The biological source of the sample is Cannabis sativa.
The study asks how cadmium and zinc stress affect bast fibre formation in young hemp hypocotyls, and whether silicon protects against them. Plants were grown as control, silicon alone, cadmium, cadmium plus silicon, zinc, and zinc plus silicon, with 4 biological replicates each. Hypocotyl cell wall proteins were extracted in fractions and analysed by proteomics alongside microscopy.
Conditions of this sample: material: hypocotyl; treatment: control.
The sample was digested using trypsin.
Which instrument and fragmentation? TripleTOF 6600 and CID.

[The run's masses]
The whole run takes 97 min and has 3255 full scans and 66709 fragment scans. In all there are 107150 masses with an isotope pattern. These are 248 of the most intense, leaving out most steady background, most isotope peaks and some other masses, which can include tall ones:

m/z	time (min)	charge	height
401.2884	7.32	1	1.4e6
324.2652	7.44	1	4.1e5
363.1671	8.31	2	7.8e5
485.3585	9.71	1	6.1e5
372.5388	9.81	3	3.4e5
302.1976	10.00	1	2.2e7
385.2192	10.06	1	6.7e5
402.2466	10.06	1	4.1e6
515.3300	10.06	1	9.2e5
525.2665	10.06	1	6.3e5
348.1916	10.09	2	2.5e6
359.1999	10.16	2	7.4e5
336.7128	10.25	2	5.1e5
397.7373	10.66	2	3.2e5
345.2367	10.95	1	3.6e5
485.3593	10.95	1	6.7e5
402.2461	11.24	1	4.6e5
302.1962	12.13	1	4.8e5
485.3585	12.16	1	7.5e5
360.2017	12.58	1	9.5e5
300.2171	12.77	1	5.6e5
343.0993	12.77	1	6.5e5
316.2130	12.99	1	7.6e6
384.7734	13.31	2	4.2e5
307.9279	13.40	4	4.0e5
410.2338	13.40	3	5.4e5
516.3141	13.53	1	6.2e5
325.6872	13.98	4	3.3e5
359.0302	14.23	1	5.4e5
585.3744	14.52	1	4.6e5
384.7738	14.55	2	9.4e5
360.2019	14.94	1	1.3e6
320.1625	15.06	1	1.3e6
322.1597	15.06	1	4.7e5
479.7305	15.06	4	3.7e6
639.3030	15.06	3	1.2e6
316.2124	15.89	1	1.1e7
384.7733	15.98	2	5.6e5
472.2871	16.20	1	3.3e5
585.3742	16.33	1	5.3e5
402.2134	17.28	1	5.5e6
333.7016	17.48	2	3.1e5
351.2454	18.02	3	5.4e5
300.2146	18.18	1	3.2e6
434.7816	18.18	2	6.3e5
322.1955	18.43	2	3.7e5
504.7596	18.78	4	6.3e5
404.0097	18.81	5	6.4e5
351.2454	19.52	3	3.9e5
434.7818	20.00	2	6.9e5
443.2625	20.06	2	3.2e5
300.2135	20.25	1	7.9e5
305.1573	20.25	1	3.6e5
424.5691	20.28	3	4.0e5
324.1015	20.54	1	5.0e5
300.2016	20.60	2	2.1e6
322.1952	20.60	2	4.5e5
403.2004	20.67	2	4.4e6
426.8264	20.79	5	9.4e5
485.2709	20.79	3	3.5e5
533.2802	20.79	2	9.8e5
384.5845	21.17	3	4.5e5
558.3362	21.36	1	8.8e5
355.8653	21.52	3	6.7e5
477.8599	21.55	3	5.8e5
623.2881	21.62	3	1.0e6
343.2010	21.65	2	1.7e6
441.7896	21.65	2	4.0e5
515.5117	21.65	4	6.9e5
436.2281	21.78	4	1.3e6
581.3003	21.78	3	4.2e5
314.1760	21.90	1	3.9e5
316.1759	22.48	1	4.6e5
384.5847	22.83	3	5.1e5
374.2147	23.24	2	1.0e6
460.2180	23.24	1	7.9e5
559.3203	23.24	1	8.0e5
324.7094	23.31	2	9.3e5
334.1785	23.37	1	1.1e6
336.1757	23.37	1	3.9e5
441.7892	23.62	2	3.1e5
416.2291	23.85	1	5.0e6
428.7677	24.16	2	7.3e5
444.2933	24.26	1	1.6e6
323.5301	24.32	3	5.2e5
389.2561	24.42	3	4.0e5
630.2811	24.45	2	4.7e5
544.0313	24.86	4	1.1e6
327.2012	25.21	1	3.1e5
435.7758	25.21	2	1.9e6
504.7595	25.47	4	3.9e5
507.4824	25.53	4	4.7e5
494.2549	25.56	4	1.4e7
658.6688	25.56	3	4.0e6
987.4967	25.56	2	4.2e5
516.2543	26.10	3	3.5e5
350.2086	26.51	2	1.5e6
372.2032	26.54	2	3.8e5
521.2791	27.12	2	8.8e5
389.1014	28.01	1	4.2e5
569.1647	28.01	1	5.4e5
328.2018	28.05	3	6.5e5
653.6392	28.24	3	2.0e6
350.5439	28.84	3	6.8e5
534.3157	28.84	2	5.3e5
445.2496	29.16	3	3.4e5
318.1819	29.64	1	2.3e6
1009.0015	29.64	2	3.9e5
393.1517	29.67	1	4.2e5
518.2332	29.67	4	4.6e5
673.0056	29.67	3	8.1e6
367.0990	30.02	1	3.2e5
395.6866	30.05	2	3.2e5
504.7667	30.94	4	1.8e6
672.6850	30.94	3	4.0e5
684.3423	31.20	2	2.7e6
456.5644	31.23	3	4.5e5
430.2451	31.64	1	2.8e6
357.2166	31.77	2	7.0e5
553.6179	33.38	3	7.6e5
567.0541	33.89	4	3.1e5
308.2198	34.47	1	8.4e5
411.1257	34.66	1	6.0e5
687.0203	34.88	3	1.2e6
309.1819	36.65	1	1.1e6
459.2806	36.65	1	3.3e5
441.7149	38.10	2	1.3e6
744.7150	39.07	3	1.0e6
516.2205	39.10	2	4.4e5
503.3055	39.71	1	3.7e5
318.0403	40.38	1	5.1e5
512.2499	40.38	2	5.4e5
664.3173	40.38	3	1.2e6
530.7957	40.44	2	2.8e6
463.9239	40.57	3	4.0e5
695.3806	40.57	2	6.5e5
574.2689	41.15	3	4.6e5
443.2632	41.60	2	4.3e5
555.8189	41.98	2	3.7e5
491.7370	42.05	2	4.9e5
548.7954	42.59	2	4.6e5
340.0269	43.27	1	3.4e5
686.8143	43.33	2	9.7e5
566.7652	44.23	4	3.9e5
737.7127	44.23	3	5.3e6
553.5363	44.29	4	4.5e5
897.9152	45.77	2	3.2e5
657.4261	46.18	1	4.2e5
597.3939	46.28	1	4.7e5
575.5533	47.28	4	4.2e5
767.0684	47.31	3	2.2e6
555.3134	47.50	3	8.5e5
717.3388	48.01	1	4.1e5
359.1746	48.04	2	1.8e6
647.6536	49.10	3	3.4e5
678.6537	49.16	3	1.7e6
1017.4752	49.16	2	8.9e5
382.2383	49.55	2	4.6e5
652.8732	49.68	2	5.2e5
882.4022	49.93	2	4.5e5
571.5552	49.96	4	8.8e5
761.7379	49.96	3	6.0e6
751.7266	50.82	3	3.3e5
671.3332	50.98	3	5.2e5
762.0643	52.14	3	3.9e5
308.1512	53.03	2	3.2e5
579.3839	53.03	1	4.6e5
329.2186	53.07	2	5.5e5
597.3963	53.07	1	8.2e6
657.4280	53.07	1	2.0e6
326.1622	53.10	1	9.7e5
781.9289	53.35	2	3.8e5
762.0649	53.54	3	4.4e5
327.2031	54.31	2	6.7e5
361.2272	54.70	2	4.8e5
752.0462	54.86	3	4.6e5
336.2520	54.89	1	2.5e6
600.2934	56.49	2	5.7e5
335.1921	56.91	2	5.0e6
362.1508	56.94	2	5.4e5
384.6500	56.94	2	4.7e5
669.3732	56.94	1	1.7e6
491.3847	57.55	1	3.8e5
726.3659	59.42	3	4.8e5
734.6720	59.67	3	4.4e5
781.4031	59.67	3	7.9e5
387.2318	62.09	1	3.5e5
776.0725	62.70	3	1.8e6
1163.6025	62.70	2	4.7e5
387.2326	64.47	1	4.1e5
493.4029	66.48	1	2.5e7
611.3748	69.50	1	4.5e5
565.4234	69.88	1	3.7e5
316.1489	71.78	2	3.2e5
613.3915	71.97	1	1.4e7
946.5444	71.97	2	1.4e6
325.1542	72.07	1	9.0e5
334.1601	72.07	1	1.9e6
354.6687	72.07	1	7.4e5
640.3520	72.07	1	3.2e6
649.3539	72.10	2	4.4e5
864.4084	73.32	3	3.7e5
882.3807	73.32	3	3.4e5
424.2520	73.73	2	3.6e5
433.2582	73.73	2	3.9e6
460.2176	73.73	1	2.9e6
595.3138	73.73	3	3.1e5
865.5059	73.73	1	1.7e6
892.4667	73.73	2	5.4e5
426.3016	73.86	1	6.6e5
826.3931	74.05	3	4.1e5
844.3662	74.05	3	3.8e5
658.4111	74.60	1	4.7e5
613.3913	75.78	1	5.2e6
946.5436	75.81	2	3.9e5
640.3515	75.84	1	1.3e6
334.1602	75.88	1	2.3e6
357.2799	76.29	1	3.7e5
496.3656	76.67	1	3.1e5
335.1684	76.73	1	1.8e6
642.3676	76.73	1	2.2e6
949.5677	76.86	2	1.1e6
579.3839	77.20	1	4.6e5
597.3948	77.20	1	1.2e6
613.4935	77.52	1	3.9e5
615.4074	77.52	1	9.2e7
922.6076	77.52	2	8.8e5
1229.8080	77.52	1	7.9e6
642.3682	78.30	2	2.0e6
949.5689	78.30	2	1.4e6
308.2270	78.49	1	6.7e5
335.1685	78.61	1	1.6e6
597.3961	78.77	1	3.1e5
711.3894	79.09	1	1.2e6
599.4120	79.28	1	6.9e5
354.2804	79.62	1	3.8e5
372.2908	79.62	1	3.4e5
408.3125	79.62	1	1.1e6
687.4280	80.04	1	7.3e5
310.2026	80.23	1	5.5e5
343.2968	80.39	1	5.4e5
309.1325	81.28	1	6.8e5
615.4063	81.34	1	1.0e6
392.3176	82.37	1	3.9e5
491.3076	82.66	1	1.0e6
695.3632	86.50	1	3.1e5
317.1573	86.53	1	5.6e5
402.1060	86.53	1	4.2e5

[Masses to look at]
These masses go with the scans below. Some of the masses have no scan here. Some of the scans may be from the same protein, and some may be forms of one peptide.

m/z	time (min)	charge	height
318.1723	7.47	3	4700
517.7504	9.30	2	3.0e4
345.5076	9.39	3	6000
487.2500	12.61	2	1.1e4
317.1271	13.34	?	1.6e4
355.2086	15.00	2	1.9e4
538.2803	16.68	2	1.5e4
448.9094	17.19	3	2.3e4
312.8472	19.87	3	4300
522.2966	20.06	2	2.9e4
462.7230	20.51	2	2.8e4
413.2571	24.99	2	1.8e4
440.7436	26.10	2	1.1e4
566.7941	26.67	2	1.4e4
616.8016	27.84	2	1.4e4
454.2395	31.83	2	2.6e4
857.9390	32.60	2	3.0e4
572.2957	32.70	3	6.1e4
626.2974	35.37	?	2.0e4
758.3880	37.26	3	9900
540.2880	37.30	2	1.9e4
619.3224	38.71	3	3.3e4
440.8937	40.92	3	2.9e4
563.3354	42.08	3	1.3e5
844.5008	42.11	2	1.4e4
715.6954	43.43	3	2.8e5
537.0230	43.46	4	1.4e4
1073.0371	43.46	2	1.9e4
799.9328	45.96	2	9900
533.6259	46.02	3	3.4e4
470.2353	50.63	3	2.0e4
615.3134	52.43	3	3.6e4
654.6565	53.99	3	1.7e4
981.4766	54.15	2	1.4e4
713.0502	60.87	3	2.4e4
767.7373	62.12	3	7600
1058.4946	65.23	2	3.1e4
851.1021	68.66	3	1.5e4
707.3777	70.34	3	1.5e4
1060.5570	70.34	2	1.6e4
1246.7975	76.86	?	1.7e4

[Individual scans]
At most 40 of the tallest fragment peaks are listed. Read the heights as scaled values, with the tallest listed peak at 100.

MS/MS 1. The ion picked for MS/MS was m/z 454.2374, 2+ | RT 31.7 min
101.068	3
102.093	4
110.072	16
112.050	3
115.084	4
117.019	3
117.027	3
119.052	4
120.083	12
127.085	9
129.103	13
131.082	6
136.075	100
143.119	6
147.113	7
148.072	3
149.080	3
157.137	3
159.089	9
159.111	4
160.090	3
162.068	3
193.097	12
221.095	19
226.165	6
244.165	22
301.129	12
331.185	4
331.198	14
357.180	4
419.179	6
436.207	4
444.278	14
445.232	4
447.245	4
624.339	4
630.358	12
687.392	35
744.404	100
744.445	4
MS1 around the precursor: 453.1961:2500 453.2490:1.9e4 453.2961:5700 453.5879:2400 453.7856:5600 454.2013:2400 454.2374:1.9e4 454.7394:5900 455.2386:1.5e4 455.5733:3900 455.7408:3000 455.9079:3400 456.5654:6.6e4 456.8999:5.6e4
Leading candidate: YGGWLSPK (prob. 99%)
From: Sugar phosphate transporter domain-containing protein (G4B88_022717, A0A7J6HWC9)
Assigned peaks: y1-H2O 129.10, imm(Y) 136.08, y1 147.11, imm(W) 159.09, a2 193.10, b2 221.10, y2 244.17, GGW internal 301.13, y3 331.20, y4 444.28, parent-H2O(2+) 445.23, y5 630.36, y6 687.39, y7 744.40

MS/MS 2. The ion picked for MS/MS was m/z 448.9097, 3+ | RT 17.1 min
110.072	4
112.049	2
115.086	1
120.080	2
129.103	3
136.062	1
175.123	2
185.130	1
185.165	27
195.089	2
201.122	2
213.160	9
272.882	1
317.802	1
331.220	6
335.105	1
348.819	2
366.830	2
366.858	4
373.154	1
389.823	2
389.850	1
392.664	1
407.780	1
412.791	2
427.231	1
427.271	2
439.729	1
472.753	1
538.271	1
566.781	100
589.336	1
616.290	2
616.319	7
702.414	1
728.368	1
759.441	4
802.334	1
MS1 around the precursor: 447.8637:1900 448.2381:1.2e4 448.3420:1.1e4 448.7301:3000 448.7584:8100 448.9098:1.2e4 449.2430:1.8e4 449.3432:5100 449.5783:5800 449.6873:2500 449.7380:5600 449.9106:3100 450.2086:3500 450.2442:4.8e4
Leading candidate: LVGMAQTTPDRR (prob. 90%)
From: Non-specific lipid-transfer protein (G4B88_025925, A0A7J6HF70)
Assigned peaks: a2 185.17, b2 213.16, y2 331.22, y8(2+) 472.75, y9(2+) 538.27, y10(2+) 566.78, y11(2+) 616.32, y6-NH3 728.37

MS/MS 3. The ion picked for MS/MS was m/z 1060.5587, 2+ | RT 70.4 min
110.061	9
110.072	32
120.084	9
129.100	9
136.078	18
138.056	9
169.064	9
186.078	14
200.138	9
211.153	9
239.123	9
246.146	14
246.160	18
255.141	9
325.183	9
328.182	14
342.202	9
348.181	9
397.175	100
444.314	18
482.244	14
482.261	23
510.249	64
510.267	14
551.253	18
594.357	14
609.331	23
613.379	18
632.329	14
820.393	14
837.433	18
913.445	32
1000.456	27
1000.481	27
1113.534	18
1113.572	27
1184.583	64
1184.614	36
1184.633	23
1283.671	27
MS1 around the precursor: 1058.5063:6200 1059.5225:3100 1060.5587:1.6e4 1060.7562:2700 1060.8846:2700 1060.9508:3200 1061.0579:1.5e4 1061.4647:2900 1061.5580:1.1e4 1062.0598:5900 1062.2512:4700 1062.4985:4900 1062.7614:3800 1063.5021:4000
Leading candidate: (pyro)-QGLDLVDLVALSGSHTIGDAR (prob. 99%)
From: Peroxidase (A0A803PFH0)
Assigned peaks: imm(H) 110.07, b2 169.06, y2 246.16, LDL internal 342.20, b4 397.18, a5 482.26, b5 510.25, b6 609.33, y6 632.33, b8-NH3 820.39, b8 837.43, y9 913.45, y10 1000.48, y11 1113.57, y12 1184.61, y13 1283.67

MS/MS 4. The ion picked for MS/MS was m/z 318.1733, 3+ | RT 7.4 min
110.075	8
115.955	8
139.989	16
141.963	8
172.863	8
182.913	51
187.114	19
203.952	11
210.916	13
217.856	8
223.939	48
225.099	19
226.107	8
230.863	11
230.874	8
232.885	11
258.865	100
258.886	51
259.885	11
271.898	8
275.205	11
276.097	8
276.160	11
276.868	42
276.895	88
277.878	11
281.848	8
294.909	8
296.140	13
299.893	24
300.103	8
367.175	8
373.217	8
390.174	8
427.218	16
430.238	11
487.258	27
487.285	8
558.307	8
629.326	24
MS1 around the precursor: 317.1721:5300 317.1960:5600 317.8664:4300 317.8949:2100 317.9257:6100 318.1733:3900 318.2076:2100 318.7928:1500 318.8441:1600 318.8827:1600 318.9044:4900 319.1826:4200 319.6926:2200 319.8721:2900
Leading candidate: VSHAAGGPTR (prob. 90%)
From: T-complex protein 1 subunit delta (G4B88_005585, A0A7J6HB44)
Assigned peaks: y3(2+) 187.11, y2 276.16, y3 373.22, y9(2+) 427.22, y4 430.24, y5 487.26, y6 558.31, y7 629.33

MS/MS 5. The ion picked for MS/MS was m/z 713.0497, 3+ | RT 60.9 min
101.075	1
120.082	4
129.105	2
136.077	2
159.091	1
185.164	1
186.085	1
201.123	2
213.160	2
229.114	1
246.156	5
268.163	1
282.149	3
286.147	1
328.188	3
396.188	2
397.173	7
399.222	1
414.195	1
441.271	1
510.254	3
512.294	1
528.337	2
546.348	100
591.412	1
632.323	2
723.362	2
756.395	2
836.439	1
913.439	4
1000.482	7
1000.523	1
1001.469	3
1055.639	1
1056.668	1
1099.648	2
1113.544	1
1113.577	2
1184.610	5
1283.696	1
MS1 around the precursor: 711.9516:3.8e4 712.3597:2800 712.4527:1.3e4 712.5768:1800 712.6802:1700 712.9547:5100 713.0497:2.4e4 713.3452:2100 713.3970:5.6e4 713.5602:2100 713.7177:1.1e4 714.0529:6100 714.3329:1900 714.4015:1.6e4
Relative to scan 3, this peptide measures about 17.02 Da heavier. The peaks in common include scan 3's y2, y9, y10, y11 and y12. Shifted by that mass: scan 3's b2 to 186.09, b4 to 414.20.
Leading candidate: QGLDLVDLVALSGSHTIGDAR (prob. 90%)
From: Peroxidase (A0A803PFH0)
Assigned peaks: b2 186.09, y2 246.16, b3-NH3 282.15, DLV internal 328.19, b4-H2O 396.19, b4-NH3 397.17, GLDL internal 399.22, b4 414.20, LDLV internal 441.27, b5-NH3 510.25, b7-H2O 723.36, y15(2+) 756.40, b8-H2O 836.44, y9 913.44, y10 1000.48, y11 1113.58, y12 1184.61

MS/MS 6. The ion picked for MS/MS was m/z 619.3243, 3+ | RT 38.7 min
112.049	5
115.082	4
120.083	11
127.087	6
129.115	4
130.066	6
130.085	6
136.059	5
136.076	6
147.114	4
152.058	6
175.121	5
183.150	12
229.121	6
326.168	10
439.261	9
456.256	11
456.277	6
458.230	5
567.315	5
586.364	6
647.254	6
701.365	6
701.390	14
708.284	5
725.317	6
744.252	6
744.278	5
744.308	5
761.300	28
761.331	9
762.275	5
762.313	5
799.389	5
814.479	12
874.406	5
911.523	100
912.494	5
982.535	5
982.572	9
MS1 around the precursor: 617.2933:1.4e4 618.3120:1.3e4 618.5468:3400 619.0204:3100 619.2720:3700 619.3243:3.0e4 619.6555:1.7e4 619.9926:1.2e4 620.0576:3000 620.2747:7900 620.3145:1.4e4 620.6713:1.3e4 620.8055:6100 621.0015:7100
Leading candidate: TTGTGDNNLAPLDLQTPK (prob. 90%)
From: Peroxidase (A0A803NSN1)
Assigned peaks: y1-NH3 130.09, y1 147.11, LD internal 229.12, PLDL internal 439.26, y8(2+) 456.26, DLQT internal 458.23, PLDLQ internal 567.32, y5 586.36, b7 647.25, y6 701.39, b8-NH3 744.28, b8 761.30, y7 814.48, b9 874.41, y8 911.52, y9 982.57

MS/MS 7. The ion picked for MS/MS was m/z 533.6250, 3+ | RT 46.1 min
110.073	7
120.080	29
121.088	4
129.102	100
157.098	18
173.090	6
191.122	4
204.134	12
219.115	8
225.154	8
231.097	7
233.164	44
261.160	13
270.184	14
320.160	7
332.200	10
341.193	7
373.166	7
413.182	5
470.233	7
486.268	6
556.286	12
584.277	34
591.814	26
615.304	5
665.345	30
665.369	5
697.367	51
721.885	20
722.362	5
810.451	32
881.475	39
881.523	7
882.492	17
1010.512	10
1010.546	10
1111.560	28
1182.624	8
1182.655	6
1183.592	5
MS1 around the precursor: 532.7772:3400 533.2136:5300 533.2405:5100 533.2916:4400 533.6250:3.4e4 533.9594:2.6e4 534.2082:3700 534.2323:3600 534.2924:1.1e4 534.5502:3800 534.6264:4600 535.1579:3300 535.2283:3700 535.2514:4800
Leading candidate: GVLFATEALLNEHGK (prob. 99%)
From: Glutamate dehydrogenase (G4B88_009024, A0A7J6HR14)
Assigned peaks: imm(H) 110.07, imm(F) 120.08, a2 129.10, b2 157.10, y2 204.13, TE internal 231.10, LF-CO internal 233.16, LF internal 261.16, b3 270.18, FAT internal 320.16, y3 341.19, y4 470.23, y10(2+) 556.29, y5 584.28, y11(2+) 591.81, y12(2+) 665.35, y6 697.37, y13(2+) 721.89, y7 810.45, y8 881.48, y9 1010.51, y10 1111.56, y11 1182.62

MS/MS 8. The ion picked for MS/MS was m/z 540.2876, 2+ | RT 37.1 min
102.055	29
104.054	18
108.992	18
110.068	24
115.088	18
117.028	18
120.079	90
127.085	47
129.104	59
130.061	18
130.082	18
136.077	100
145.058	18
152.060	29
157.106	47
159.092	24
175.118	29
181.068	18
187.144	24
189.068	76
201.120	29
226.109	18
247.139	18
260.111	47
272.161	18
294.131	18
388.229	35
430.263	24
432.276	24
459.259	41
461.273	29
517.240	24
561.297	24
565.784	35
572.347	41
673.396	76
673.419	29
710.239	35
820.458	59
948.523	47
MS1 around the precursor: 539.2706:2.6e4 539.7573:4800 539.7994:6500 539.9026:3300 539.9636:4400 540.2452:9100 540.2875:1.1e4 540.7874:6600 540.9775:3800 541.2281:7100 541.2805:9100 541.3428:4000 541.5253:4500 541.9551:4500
Leading candidate: MGAFTLAVNR (prob. 99%)
From: Glutamate dehydrogenase (G4B88_009024, A0A7J6HR14)
Assigned peaks: imm(M) 104.05, imm(F) 120.08, y1-H2O 157.11, y1 175.12, b2 189.07, y3 388.23, y4 459.26, y5 572.35, y6 673.40, y7 820.46, y9 948.52

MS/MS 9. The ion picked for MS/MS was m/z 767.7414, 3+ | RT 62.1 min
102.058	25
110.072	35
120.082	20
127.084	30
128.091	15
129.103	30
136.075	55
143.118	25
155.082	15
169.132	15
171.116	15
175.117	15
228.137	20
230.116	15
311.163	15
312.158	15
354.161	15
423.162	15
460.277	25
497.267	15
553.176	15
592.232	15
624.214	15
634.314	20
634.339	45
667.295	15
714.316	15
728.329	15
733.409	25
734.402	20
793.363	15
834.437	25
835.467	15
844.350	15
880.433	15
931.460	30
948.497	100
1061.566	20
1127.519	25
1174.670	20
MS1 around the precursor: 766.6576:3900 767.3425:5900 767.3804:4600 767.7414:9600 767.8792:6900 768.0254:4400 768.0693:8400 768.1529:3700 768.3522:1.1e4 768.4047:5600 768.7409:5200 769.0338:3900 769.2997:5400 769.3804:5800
Leading candidate: GLLSENDVNNALINTVTVQMR (prob. 90%)
From: Fibronectin type III-like domain-containing protein (LOC115724183, A0A803Q4V2)
Assigned peaks: a2 143.12, b2 171.12, y1 175.12, y5 634.34, y6 733.41, y7 834.44, y8-NH3 931.46, y8 948.50, y9 1061.57, b11 1127.52, y10 1174.67

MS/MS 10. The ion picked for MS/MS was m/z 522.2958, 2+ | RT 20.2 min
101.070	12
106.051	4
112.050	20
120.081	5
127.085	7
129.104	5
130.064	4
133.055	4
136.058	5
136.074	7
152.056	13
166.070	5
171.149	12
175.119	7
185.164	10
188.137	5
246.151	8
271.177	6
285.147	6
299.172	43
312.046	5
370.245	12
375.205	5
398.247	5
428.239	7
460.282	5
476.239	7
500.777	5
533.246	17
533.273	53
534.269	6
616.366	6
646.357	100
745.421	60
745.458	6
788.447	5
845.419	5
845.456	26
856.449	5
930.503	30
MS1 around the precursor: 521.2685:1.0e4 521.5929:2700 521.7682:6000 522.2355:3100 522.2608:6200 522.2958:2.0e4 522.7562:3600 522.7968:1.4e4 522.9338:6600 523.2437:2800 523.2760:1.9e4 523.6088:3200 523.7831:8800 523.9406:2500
Leading candidate: IGQVIGTEAR (prob. 99%)
From: Fibronectin type III-like domain-containing protein (G4B88_002724, A0A7J6HHT8)
Assigned peaks: imm(Q) 101.07, y1 175.12, a3 271.18, b3 299.17, a4 370.25, y3 375.21, b4 398.25, y8-H2O(2+) 428.24, y4 476.24, y5 533.27, y6 646.36, y7 745.42, y8-NH3 856.45, y9 930.50

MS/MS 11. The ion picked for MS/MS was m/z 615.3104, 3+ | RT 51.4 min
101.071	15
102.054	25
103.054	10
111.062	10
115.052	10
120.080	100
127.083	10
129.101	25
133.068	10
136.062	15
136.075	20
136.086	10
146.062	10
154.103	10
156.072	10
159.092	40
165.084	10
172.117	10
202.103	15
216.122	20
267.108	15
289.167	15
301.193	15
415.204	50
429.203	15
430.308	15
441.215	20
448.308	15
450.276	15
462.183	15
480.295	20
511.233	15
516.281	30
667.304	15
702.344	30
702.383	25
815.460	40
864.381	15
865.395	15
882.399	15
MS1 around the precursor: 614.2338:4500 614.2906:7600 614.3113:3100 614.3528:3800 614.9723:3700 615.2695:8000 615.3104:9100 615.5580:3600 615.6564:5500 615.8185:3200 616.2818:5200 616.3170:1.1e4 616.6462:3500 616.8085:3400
Leading candidate: HETADINTFLWGVANR (prob. 65%)
From: Glutamine synthetase (LOC115715831, A0AB40ED06), if the peptide is right
Assigned peaks: imm(E) 102.05, imm(F) 120.08, imm(W) 159.09, b2 267.11, y2 289.17, y5 516.28, b6 667.30, y7 815.46, b8-H2O 864.38, b8 882.40

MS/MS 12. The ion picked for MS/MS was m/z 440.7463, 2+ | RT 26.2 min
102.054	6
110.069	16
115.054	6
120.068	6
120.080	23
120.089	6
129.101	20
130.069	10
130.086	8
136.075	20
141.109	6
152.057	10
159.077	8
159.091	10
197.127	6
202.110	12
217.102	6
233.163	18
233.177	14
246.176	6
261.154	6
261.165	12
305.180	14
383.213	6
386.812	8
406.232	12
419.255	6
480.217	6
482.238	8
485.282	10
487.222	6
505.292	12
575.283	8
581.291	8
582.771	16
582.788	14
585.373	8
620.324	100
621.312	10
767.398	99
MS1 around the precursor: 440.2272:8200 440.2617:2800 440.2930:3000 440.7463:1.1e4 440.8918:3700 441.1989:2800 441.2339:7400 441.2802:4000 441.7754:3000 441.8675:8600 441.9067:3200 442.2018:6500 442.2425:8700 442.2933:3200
Leading candidate: IFDVTTGK (prob. 99%)
From: Cytochrome b5 heme-binding domain-containing protein (F8388_023075, A0A7J6FM36)
Assigned peaks: imm(F) 120.08, y1-H2O 129.10, y1-NH3 130.09, TG internal 159.08, a2 233.16, b2 261.17, y3 305.18, y4 406.23, y5 505.29, y6 620.32, y7 767.40

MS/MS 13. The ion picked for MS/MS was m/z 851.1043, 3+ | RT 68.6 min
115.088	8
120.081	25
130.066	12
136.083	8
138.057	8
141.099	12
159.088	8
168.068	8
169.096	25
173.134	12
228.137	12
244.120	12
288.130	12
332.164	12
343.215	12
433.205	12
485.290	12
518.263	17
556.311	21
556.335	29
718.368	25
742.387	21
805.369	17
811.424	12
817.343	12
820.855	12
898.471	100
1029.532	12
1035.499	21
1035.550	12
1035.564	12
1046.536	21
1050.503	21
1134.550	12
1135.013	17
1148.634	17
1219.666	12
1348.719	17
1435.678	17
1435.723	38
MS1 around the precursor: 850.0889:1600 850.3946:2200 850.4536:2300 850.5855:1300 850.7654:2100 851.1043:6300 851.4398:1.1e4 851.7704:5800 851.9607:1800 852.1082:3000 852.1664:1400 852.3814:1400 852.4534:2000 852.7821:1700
Leading candidate: LGIPAYEWWSEALHGVADAGPGVR (prob. 90%)
From: Fibronectin type III-like domain-containing protein (G4B88_002724, A0A7J6HHT8)
Assigned peaks: PA internal 169.10, GVA internal 228.14, PAY internal 332.16, y5 485.29, y11(2+) 518.26, y6 556.31, y15(2+) 718.37, y8 742.39, y10 898.47, y11 1035.55, y19(2+) 1050.50, y21(2+) 1134.55, y12 1148.63, y13 1219.67, y14 1348.72, y15 1435.72

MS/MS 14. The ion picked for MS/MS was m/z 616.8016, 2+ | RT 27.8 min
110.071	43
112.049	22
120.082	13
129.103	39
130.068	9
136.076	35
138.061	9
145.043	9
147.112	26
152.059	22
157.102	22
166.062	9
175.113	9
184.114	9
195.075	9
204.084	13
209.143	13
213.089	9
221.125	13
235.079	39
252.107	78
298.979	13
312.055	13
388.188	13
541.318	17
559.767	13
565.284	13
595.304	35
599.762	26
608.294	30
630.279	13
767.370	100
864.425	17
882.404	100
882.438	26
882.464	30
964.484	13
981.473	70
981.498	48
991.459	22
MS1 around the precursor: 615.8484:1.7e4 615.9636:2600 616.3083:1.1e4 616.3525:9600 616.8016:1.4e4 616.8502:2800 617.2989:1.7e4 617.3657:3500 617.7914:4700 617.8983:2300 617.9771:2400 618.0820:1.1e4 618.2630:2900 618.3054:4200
Leading candidate: NHVDGWTTFR (prob. 90%)
From: Pectinesterase (G4B88_010707, A0A7J6F7E8)
Assigned peaks: imm(H) 110.07, imm(F) 120.08, b2-NH3 235.08, b2 252.11, y9(2+) 559.77, y6 767.37, y7 882.40, y8 981.47

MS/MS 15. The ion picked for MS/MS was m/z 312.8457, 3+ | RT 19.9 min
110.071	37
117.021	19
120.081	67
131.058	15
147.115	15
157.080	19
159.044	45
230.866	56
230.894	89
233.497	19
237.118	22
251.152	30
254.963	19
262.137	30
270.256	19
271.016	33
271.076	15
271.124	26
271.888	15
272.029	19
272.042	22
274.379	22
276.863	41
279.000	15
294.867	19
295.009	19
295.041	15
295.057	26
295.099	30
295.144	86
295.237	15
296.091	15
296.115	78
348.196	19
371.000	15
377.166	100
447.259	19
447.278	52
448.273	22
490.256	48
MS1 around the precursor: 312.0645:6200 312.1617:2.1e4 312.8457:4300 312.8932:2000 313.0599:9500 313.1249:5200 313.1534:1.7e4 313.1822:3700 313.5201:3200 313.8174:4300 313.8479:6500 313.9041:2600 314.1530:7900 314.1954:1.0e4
Leading candidate: HIPVIDDK (prob. 80%)
From: Calcium uniporter protein (G4B88_020608, A0A7J6EL12), if the peptide is right
Assigned peaks: imm(H) 110.07, y1 147.12, y4-NH3(2+) 237.12, b2 251.15, y2 262.14, b3 348.20, y3 377.17, b4 447.28, y4 490.26

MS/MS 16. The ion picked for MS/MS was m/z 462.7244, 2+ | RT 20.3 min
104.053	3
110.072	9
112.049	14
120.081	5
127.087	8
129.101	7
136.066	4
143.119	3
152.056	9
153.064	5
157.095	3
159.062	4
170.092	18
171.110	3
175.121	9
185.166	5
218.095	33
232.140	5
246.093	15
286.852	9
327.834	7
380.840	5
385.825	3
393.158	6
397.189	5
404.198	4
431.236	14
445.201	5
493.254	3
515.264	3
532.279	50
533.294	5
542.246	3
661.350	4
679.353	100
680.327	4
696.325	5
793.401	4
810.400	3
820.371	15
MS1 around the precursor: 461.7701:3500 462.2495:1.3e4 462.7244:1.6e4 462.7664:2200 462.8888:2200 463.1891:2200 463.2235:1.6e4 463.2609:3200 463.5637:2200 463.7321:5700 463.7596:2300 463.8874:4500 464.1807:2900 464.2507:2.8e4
Leading candidate: NMFTAQGR (prob. 99%)
From: Pectinesterase (G4B88_010707, A0A7J6F7E8)
Assigned peaks: imm(M) 104.05, imm(F) 120.08, y1 175.12, a2 218.10, y2 232.14, b2 246.09, b3 393.16, y7-NH3(2+) 397.19, y4 431.24, y5-NH3 515.26, y5 532.28, y6-H2O 661.35, y6 679.35, y7 810.40

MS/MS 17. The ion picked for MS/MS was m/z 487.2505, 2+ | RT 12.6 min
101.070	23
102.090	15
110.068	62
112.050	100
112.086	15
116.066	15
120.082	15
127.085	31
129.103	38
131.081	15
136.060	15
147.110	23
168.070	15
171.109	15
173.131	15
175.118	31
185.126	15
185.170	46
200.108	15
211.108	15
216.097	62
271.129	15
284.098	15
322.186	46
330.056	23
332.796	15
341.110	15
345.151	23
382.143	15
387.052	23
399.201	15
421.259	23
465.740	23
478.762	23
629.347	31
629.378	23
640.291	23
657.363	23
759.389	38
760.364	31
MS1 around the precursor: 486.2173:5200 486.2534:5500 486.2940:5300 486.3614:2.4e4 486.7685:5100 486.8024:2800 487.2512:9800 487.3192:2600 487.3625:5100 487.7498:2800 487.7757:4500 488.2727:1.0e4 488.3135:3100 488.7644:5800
Leading candidate: SQEAHVFR (prob. 98%)
From: Beta-galactosidase (G4B88_013723, A0A7J6HTJ7)
Assigned peaks: imm(Q) 101.07, imm(R-NH3) 112.09, imm(F) 120.08, y1 175.12, b2 216.10, y2 322.19, y3 421.26, y5 629.35

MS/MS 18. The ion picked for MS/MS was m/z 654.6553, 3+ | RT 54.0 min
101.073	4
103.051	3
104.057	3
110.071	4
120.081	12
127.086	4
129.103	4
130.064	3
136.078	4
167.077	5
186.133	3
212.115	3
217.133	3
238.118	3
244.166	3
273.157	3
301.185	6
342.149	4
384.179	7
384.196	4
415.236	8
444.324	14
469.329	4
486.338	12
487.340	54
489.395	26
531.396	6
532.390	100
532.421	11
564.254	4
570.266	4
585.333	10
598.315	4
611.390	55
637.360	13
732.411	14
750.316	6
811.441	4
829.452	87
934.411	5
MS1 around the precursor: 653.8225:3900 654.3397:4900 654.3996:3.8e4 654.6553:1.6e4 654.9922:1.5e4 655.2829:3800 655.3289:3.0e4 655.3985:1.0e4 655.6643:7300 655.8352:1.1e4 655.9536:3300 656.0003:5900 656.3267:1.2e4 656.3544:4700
Leading candidate: LGMFDGEPSAQPFGNLGPK (prob. 90%)
From: Fibronectin type III-like domain-containing protein (LOC115724183, A0A803Q4V2)
Assigned peaks: imm(Q) 101.07, imm(F) 120.08, y1-H2O 129.10, y2 244.17, y3 301.19, y8(2+) 415.24, b5 564.25, y6 585.33, y12-NH3(2+) 598.32, y7 732.41, b7 750.32, y8 829.45, b9 934.41

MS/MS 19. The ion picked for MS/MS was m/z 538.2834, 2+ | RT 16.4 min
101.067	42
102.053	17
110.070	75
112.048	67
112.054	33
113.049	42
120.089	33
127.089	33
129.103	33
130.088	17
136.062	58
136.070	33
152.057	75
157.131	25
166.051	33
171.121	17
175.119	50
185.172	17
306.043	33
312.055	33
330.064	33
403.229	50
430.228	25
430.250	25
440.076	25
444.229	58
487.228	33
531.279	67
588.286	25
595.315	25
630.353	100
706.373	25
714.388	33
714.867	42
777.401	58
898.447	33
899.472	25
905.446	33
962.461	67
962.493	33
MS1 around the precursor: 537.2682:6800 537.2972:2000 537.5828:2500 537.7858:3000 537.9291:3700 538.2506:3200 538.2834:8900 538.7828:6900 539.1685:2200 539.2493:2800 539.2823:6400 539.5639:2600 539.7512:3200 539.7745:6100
Leading candidate: IGQM(ox)VQVER (prob. 99%)
From: beta-glucosidase (F8388_020589, A0A7J6EPH7)
Assigned peaks: y1 175.12, y3 403.23, y7-H2O(2+) 444.23, y4 531.28, y5 630.35, y6 777.40, y7 905.45, y8 962.46

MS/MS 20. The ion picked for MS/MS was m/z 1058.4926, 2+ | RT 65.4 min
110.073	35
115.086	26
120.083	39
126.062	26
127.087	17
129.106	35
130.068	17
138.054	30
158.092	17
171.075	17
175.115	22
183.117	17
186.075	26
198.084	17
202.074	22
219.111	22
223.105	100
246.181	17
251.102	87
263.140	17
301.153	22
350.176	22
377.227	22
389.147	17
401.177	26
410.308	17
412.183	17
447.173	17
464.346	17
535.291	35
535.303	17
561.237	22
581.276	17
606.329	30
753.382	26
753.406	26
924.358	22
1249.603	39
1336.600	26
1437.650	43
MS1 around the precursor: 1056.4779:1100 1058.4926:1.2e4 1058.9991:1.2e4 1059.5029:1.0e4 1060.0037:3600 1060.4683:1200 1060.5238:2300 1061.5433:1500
Leading candidate: SYVNSQTSFFSDFASAMVK (prob. 99%)
From: Peroxidase (A0A803NSN1)
Assigned peaks: imm(F) 120.08, FA internal 219.11, a2 223.11, y2 246.18, b2 251.10, YV internal 263.14, VNS internal 301.15, b3 350.18, y3 377.23, y5 535.29, y6 606.33, y7 753.41, y11 1249.60, y12 1336.60, y13 1437.65

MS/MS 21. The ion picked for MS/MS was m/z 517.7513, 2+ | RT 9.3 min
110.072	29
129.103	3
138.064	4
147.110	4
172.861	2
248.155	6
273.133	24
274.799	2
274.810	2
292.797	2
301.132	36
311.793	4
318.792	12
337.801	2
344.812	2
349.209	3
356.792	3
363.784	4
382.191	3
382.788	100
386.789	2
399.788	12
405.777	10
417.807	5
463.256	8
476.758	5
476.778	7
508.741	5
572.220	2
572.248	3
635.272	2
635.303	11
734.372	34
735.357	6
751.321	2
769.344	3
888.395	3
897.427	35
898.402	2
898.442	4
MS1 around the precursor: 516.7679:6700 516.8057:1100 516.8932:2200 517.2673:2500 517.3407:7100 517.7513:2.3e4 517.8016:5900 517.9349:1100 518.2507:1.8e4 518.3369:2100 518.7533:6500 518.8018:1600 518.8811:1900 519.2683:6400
Leading candidate: HYVGDGGTTK (prob. 99%)
From: beta-glucosidase (F8388_020589, A0A7J6EPH7)
Assigned peaks: imm(H) 110.07, y1-H2O 129.10, a2 273.13, b2 301.13, y3 349.21, b3-H2O 382.19, y5 463.26, parent-H2O(2+) 508.74, b5 572.25, y7 635.30, y8 734.37, b8-H2O 769.34, b9 888.40, y9 897.43

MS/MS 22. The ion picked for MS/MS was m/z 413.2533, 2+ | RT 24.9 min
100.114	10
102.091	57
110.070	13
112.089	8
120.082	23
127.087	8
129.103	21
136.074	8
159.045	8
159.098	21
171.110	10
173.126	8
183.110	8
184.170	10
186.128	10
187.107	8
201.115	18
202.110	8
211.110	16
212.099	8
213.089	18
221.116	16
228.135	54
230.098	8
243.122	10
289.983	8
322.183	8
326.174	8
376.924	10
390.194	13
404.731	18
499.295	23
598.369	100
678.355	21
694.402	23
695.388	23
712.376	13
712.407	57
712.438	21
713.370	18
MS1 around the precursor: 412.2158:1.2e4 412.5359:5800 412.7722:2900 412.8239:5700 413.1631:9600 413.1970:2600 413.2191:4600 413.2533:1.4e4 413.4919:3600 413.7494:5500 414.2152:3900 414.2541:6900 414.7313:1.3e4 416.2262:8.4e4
Leading candidate: LNVRPNI (prob. 95%)
From: Catalase (LOC115713788, A0A803NJU1)
Assigned peaks: imm(R-NH3) 112.09, b2-NH3 211.11, b2 228.14, y3-NH3 326.17, y4 499.30, y5 598.37, b6 694.40, y6-NH3 695.39, y6 712.41

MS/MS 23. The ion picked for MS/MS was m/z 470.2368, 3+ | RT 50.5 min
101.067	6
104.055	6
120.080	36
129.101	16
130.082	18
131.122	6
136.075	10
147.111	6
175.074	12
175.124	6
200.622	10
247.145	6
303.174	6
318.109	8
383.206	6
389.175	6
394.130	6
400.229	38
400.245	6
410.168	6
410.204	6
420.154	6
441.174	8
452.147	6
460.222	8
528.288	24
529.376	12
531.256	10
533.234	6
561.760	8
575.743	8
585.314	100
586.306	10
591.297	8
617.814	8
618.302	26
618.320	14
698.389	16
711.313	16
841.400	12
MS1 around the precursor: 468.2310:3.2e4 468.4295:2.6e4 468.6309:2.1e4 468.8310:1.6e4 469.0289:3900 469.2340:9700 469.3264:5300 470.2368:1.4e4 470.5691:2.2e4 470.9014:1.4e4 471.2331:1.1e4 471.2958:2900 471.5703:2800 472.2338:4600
Leading candidate: VFFDMAIGGAPAGR (prob. 90%)
From: Peptidyl-prolyl cis-trans isomerase (G4B88_006676, A0A7J6EG53)
Assigned peaks: imm(M) 104.06, imm(F) 120.08, y4(2+) 200.62, b2 247.15, y3 303.17, DMA internal 318.11, y4-NH3 383.21, y4 400.23, FFD internal 410.17, y6 528.29, y7 585.31, y8 698.39, b6 711.31

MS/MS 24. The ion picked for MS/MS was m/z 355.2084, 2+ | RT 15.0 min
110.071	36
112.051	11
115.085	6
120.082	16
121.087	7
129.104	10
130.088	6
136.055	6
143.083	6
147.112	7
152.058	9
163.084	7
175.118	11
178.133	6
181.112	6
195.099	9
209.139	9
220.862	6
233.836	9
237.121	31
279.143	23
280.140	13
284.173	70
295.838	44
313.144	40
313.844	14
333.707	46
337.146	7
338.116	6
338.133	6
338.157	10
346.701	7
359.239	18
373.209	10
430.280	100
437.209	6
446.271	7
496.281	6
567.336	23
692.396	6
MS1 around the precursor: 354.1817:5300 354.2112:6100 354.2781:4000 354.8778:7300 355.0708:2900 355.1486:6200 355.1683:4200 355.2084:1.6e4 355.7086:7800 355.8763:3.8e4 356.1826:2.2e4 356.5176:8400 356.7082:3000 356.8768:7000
Leading candidate: AAHALAR (prob. 45%)
From: Reverse transcriptase domain-containing protein (A0A803NKC9), if the peptide is right
Assigned peaks: imm(H) 110.07, a2 115.09, b2 143.08, y1 175.12, b3 280.14, y5(2+) 284.17, parent-NH3(2+) 346.70, y3 359.24, y4 430.28, y5 567.34

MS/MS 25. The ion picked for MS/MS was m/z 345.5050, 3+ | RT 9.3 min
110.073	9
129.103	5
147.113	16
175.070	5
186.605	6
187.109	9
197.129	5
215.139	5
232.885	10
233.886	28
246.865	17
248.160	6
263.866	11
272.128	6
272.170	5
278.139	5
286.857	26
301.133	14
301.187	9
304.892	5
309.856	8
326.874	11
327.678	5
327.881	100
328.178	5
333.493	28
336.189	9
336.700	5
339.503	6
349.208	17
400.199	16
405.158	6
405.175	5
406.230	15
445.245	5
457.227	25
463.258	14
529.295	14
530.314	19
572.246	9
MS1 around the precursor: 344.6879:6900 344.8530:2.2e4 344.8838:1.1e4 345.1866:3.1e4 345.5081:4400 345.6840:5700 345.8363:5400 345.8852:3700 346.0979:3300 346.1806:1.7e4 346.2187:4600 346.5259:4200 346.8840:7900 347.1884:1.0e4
Same neutral mass as scan 21, in a different charge state and at about the same time. The peaks in common include scan 21's b2, b5, y3 and y5.
Leading candidate: HYVGDGGTTK (prob. 99%)
From: beta-glucosidase (F8388_020589, A0A7J6EPH7)
Assigned peaks: imm(H) 110.07, y1-H2O 129.10, y1 147.11, y2 248.16, b2 301.13, parent-H2O(3+) 339.50, y3 349.21, b3 400.20, y4 406.23, y5-H2O 445.25, b4 457.23, y5 463.26, b5 572.25

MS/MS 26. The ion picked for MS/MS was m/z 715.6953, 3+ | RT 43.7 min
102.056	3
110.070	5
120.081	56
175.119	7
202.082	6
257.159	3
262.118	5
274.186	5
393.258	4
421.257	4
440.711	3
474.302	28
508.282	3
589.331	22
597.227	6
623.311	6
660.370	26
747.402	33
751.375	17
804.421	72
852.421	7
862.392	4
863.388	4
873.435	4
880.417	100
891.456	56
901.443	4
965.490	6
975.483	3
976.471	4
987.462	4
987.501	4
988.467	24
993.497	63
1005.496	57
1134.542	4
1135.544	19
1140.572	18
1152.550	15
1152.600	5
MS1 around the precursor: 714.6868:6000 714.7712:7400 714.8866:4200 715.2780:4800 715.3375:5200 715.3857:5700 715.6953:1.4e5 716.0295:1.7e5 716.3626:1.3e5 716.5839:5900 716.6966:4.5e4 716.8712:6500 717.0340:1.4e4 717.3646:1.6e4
Leading candidate: GLLHSDQELFNSGSADSIVR (prob. 99%)
From: Peroxidase (A0A803NSN1)
Assigned peaks: imm(E) 102.06, imm(H) 110.07, imm(F) 120.08, y1 175.12, NS internal 202.08, y2-NH3 257.16, FN internal 262.12, y2 274.19, a4 393.26, b4 421.26, b8(2+) 440.71, y4 474.30, b5 508.28, y5 589.33, b6 623.31, y6 660.37, y7 747.40, b7 751.38, y8 804.42, a8 852.42, b8-H2O 862.39, b8-NH3 863.39, y9-H2O 873.44, b8 880.42, y9 891.46, b9-H2O 975.48, b9-NH3 976.47, y10-H2O 987.50, y10-NH3 988.47, b9 993.50, y10 1005.50, y11-H2O 1134.54, y11-NH3 1135.54, b10 1140.57, y11 1152.55

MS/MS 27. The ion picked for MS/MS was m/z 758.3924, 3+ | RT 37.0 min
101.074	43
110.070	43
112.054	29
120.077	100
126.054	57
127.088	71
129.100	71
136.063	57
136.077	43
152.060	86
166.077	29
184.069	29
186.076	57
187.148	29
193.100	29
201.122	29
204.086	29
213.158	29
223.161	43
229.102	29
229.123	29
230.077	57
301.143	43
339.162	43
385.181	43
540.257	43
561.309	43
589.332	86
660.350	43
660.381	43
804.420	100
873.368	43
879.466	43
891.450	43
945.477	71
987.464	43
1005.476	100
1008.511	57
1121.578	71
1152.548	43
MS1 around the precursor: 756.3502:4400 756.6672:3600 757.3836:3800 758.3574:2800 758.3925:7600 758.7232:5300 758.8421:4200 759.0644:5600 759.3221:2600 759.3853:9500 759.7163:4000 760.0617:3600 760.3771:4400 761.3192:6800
Relative to scan 26, this peptide measures about 128.09 Da heavier. Recurring here: scan 26's y5, y8, y9, y10 and y11. Moved by the same mass: scan 26's b7 to 879.47 (b8 here), b8 to 1008.51 (b9 here), b9 to 1121.58 (b10 here).
Leading candidate: KGLLHSDQELFNSGSADSIVR (prob. 90%)
From: Peroxidase (A0A803NSN1)
Assigned peaks: imm(H) 110.07, b10(2+) 561.31, y5 589.33, y8 804.42, b8 879.47, y9 891.45, y10 1005.48, b9 1008.51, b10 1121.58, y11 1152.55

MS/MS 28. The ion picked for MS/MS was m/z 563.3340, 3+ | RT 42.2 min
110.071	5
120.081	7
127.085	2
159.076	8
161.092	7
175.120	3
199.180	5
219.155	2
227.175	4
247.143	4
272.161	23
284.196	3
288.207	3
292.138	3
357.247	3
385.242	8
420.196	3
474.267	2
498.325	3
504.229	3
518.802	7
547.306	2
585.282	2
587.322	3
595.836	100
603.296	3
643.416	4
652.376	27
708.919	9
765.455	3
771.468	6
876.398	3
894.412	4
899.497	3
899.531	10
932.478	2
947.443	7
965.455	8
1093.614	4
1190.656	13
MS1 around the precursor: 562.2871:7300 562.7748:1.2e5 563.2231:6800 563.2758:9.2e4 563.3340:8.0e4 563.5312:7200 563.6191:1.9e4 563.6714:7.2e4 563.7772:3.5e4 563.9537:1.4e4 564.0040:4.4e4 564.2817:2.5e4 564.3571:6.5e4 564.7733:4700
Leading candidate: TGLLLPGHQQELILR (prob. 99%)
From: Fibronectin type III-like domain-containing protein (LOC115724183, A0A803Q4V2)
Assigned peaks: imm(H) 110.07, b2 159.08, y1 175.12, LL-CO internal 199.18, LL internal 227.18, b3 272.16, GLL internal 284.20, y2 288.21, PGH internal 292.14, a4 357.25, b4 385.24, PGHQ internal 420.20, b5 498.33, y8(2+) 518.80, y9(2+) 547.31, y10-NH3(2+) 587.32, y10(2+) 595.84, y5 643.42, y11(2+) 652.38, y12(2+) 708.92, y13(2+) 765.46, y6 771.47, b9-H2O 899.50, y7 899.53, y9 1093.61, y10 1190.66

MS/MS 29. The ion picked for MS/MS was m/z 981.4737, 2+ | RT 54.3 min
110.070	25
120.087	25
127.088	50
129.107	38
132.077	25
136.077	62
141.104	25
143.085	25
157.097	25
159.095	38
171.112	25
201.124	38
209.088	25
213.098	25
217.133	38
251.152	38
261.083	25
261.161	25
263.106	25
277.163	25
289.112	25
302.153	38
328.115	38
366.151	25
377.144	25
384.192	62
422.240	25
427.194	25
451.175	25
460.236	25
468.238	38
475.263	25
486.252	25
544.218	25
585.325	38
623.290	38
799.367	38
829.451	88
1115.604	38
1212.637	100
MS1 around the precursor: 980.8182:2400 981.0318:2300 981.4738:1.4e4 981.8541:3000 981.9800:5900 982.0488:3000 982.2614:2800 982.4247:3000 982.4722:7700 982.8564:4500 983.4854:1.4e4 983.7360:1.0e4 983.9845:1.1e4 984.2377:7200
Leading candidate: LGMFDGEPSAQPFGNLGPK (prob. 90%)
From: Fibronectin type III-like domain-containing protein (LOC115724183, A0A803Q4V2)
Assigned peaks: b2 171.11, b3 302.15, y6 585.33, y8 829.45, y11 1115.60, y12 1212.64

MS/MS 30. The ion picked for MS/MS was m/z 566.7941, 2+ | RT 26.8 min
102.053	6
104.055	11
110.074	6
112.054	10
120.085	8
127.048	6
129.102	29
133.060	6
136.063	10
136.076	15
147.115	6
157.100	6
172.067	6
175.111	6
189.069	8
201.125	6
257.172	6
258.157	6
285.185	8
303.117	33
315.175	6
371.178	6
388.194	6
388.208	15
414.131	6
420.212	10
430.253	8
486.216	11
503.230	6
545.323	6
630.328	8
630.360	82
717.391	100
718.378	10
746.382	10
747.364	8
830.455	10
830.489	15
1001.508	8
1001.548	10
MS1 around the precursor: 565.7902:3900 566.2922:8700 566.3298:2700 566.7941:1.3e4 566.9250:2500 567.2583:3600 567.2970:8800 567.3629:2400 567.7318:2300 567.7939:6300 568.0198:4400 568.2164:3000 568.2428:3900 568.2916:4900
Leading candidate: MGNISPLTGSR (prob. 99%)
From: Peroxidase (A0A803PFH0)
Assigned peaks: imm(M) 104.06, b2 189.07, IS internal 201.13, b3 303.12, y4 420.21, b5 503.23, y6 630.36, y7 717.39, y8 830.49, y10 1001.55

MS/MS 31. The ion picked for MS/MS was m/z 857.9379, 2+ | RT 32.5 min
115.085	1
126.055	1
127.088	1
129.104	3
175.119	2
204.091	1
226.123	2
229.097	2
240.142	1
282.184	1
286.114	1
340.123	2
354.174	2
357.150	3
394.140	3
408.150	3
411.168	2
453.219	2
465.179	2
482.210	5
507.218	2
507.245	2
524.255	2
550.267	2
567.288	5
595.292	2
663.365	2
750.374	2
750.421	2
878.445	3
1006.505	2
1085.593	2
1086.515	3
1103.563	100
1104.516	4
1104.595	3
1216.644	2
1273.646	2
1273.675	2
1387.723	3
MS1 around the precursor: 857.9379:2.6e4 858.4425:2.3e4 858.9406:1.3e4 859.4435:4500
Leading candidate: AAANNGIPQQSFNLNR (prob. 99%)
From: Peroxidase (A0A803NSN1)
Assigned peaks: a2 115.09, y1 175.12, NNG internal 286.11, ANNG internal 357.15, b7-NH3 595.29, y5 663.37, y7 878.45, y8 1006.51, y9-NH3 1086.52, y9 1103.56, y10 1216.64, y11 1273.68, y12 1387.72

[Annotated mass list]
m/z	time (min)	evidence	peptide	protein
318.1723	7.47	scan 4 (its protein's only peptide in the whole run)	VSHAAGGPTR	T-complex protein 1 subunit delta (A0A7J6HB44) (rests on one peptide)
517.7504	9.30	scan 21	HYVGDGGTTK	beta-glucosidase (A0A7J6EPH7)
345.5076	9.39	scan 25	HYVGDGGTTK	beta-glucosidase (A0A7J6EPH7)
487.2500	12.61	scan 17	SQEAHVFR	Beta-galactosidase (A0A7J6HTJ7)
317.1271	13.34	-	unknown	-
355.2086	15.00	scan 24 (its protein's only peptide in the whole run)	AAHALAR (only a guess)	Reverse transcriptase domain-containing protein (A0A803NKC9), if the peptide is right (rests on one peptide)
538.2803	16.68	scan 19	IGQM(ox)VQVER	beta-glucosidase (A0A7J6EPH7)
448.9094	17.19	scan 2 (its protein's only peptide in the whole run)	LVGMAQTTPDRR	Non-specific lipid-transfer protein (A0A7J6HF70) (rests on one peptide)
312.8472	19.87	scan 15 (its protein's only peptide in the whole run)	HIPVIDDK (uncertain)	Calcium uniporter protein (A0A7J6EL12), if the peptide is right (rests on one peptide)
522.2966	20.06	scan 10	IGQVIGTEAR	Fibronectin type III-like domain-containing protein (A0A7J6HHT8)
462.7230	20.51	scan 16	NMFTAQGR	Pectinesterase (A0A7J6F7E8)
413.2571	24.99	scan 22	LNVRPNI	Catalase (A0A803NJU1)
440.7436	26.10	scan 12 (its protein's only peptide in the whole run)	IFDVTTGK	Cytochrome b5 heme-binding domain-containing protein (A0A7J6FM36) (rests on one peptide)
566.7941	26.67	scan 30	MGNISPLTGSR	Peroxidase (A0A803PFH0)
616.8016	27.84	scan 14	NHVDGWTTFR	Pectinesterase (A0A7J6F7E8)
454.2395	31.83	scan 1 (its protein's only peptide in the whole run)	YGGWLSPK	Sugar phosphate transporter domain-containing protein (A0A7J6HWC9) (rests on one peptide)
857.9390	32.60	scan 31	AAANNGIPQQSFNLNR	Peroxidase (A0A803NSN1)
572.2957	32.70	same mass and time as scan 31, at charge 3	AAANNGIPQQSFNLNR	Peroxidase (A0A803NSN1)
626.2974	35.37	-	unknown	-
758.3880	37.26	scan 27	KGLLHSDQELFNSGSADSIVR	Peroxidase (A0A803NSN1)
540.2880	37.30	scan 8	MGAFTLAVNR	Glutamate dehydrogenase (A0A7J6HR14)
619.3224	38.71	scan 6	TTGTGDNNLAPLDLQTPK	Peroxidase (A0A803NSN1)
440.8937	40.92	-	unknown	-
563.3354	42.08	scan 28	TGLLLPGHQQELILR	Fibronectin type III-like domain-containing protein (A0A803Q4V2)
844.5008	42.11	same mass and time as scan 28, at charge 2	TGLLLPGHQQELILR	Fibronectin type III-like domain-containing protein (A0A803Q4V2)
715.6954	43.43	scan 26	GLLHSDQELFNSGSADSIVR	Peroxidase (A0A803NSN1)
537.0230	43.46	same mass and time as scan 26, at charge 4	GLLHSDQELFNSGSADSIVR	Peroxidase (A0A803NSN1)
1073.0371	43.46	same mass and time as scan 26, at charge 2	GLLHSDQELFNSGSADSIVR	Peroxidase (A0A803NSN1)
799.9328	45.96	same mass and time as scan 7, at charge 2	GVLFATEALLNEHGK	Glutamate dehydrogenase (A0A7J6HR14)
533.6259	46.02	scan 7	GVLFATEALLNEHGK	Glutamate dehydrogenase (A0A7J6HR14)
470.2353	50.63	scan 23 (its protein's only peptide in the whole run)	VFFDMAIGGAPAGR	Peptidyl-prolyl cis-trans isomerase (A0A7J6EG53) (rests on one peptide)
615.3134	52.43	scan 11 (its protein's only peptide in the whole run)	HETADINTFLWGVANR (uncertain)	Glutamine synthetase (A0AB40ED06), if the peptide is right (rests on one peptide)
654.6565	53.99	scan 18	LGMFDGEPSAQPFGNLGPK	Fibronectin type III-like domain-containing protein (A0A803Q4V2)
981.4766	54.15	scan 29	LGMFDGEPSAQPFGNLGPK	Fibronectin type III-like domain-containing protein (A0A803Q4V2)
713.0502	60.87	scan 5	QGLDLVDLVALSGSHTIGDAR	Peroxidase (A0A803PFH0)
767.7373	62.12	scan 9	GLLSENDVNNALINTVTVQMR	Fibronectin type III-like domain-containing protein (A0A803Q4V2)
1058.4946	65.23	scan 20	SYVNSQTSFFSDFASAMVK	Peroxidase (A0A803NSN1)
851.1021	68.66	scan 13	LGIPAYEWWSEALHGVADAGPGVR	Fibronectin type III-like domain-containing protein (A0A7J6HHT8)
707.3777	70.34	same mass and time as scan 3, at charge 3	(pyro)-QGLDLVDLVALSGSHTIGDAR	Peroxidase (A0A803PFH0)
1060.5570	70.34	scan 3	(pyro)-QGLDLVDLVALSGSHTIGDAR	Peroxidase (A0A803PFH0)
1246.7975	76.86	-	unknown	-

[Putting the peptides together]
- Scans 3, 5 and 30: 2 peptides of Peroxidase (A0A803PFH0). These scans cover residues 184-204 and 310-320 of its 333 residues.
- Scans 6, 20, 26, 27 and 31: 5 peptides of Peroxidase (A0A803NSN1). These scans cover residues 151-166, 223-240 and 254-293 of its 315 residues.
- Scans 7 and 8: 2 peptides of Glutamate dehydrogenase (G4B88_009024, A0A7J6HR14). These scans cover residues 224-238 and 426-435 of its 447 residues.
- Scans 9, 18, 28 and 29: 3 peptides of Fibronectin type III-like domain-containing protein (LOC115724183, A0A803Q4V2). These scans cover residues 348-387 and 511-525 of its 784 residues.
- Scans 10 and 13: 2 peptides of Fibronectin type III-like domain-containing protein (G4B88_002724, A0A7J6HHT8). These scans cover residues 98-121 and 150-159 of its 799 residues.
- Scans 14 and 16: 2 peptides of Pectinesterase (G4B88_010707, A0A7J6F7E8). These scans cover residues 353-362 and 460-467 of its 597 residues.
- Scans 19, 21 and 25: 2 peptides of beta-glucosidase (F8388_020589, A0A7J6EPH7). These scans cover residues 51-59 and 240-249 of its 636 residues.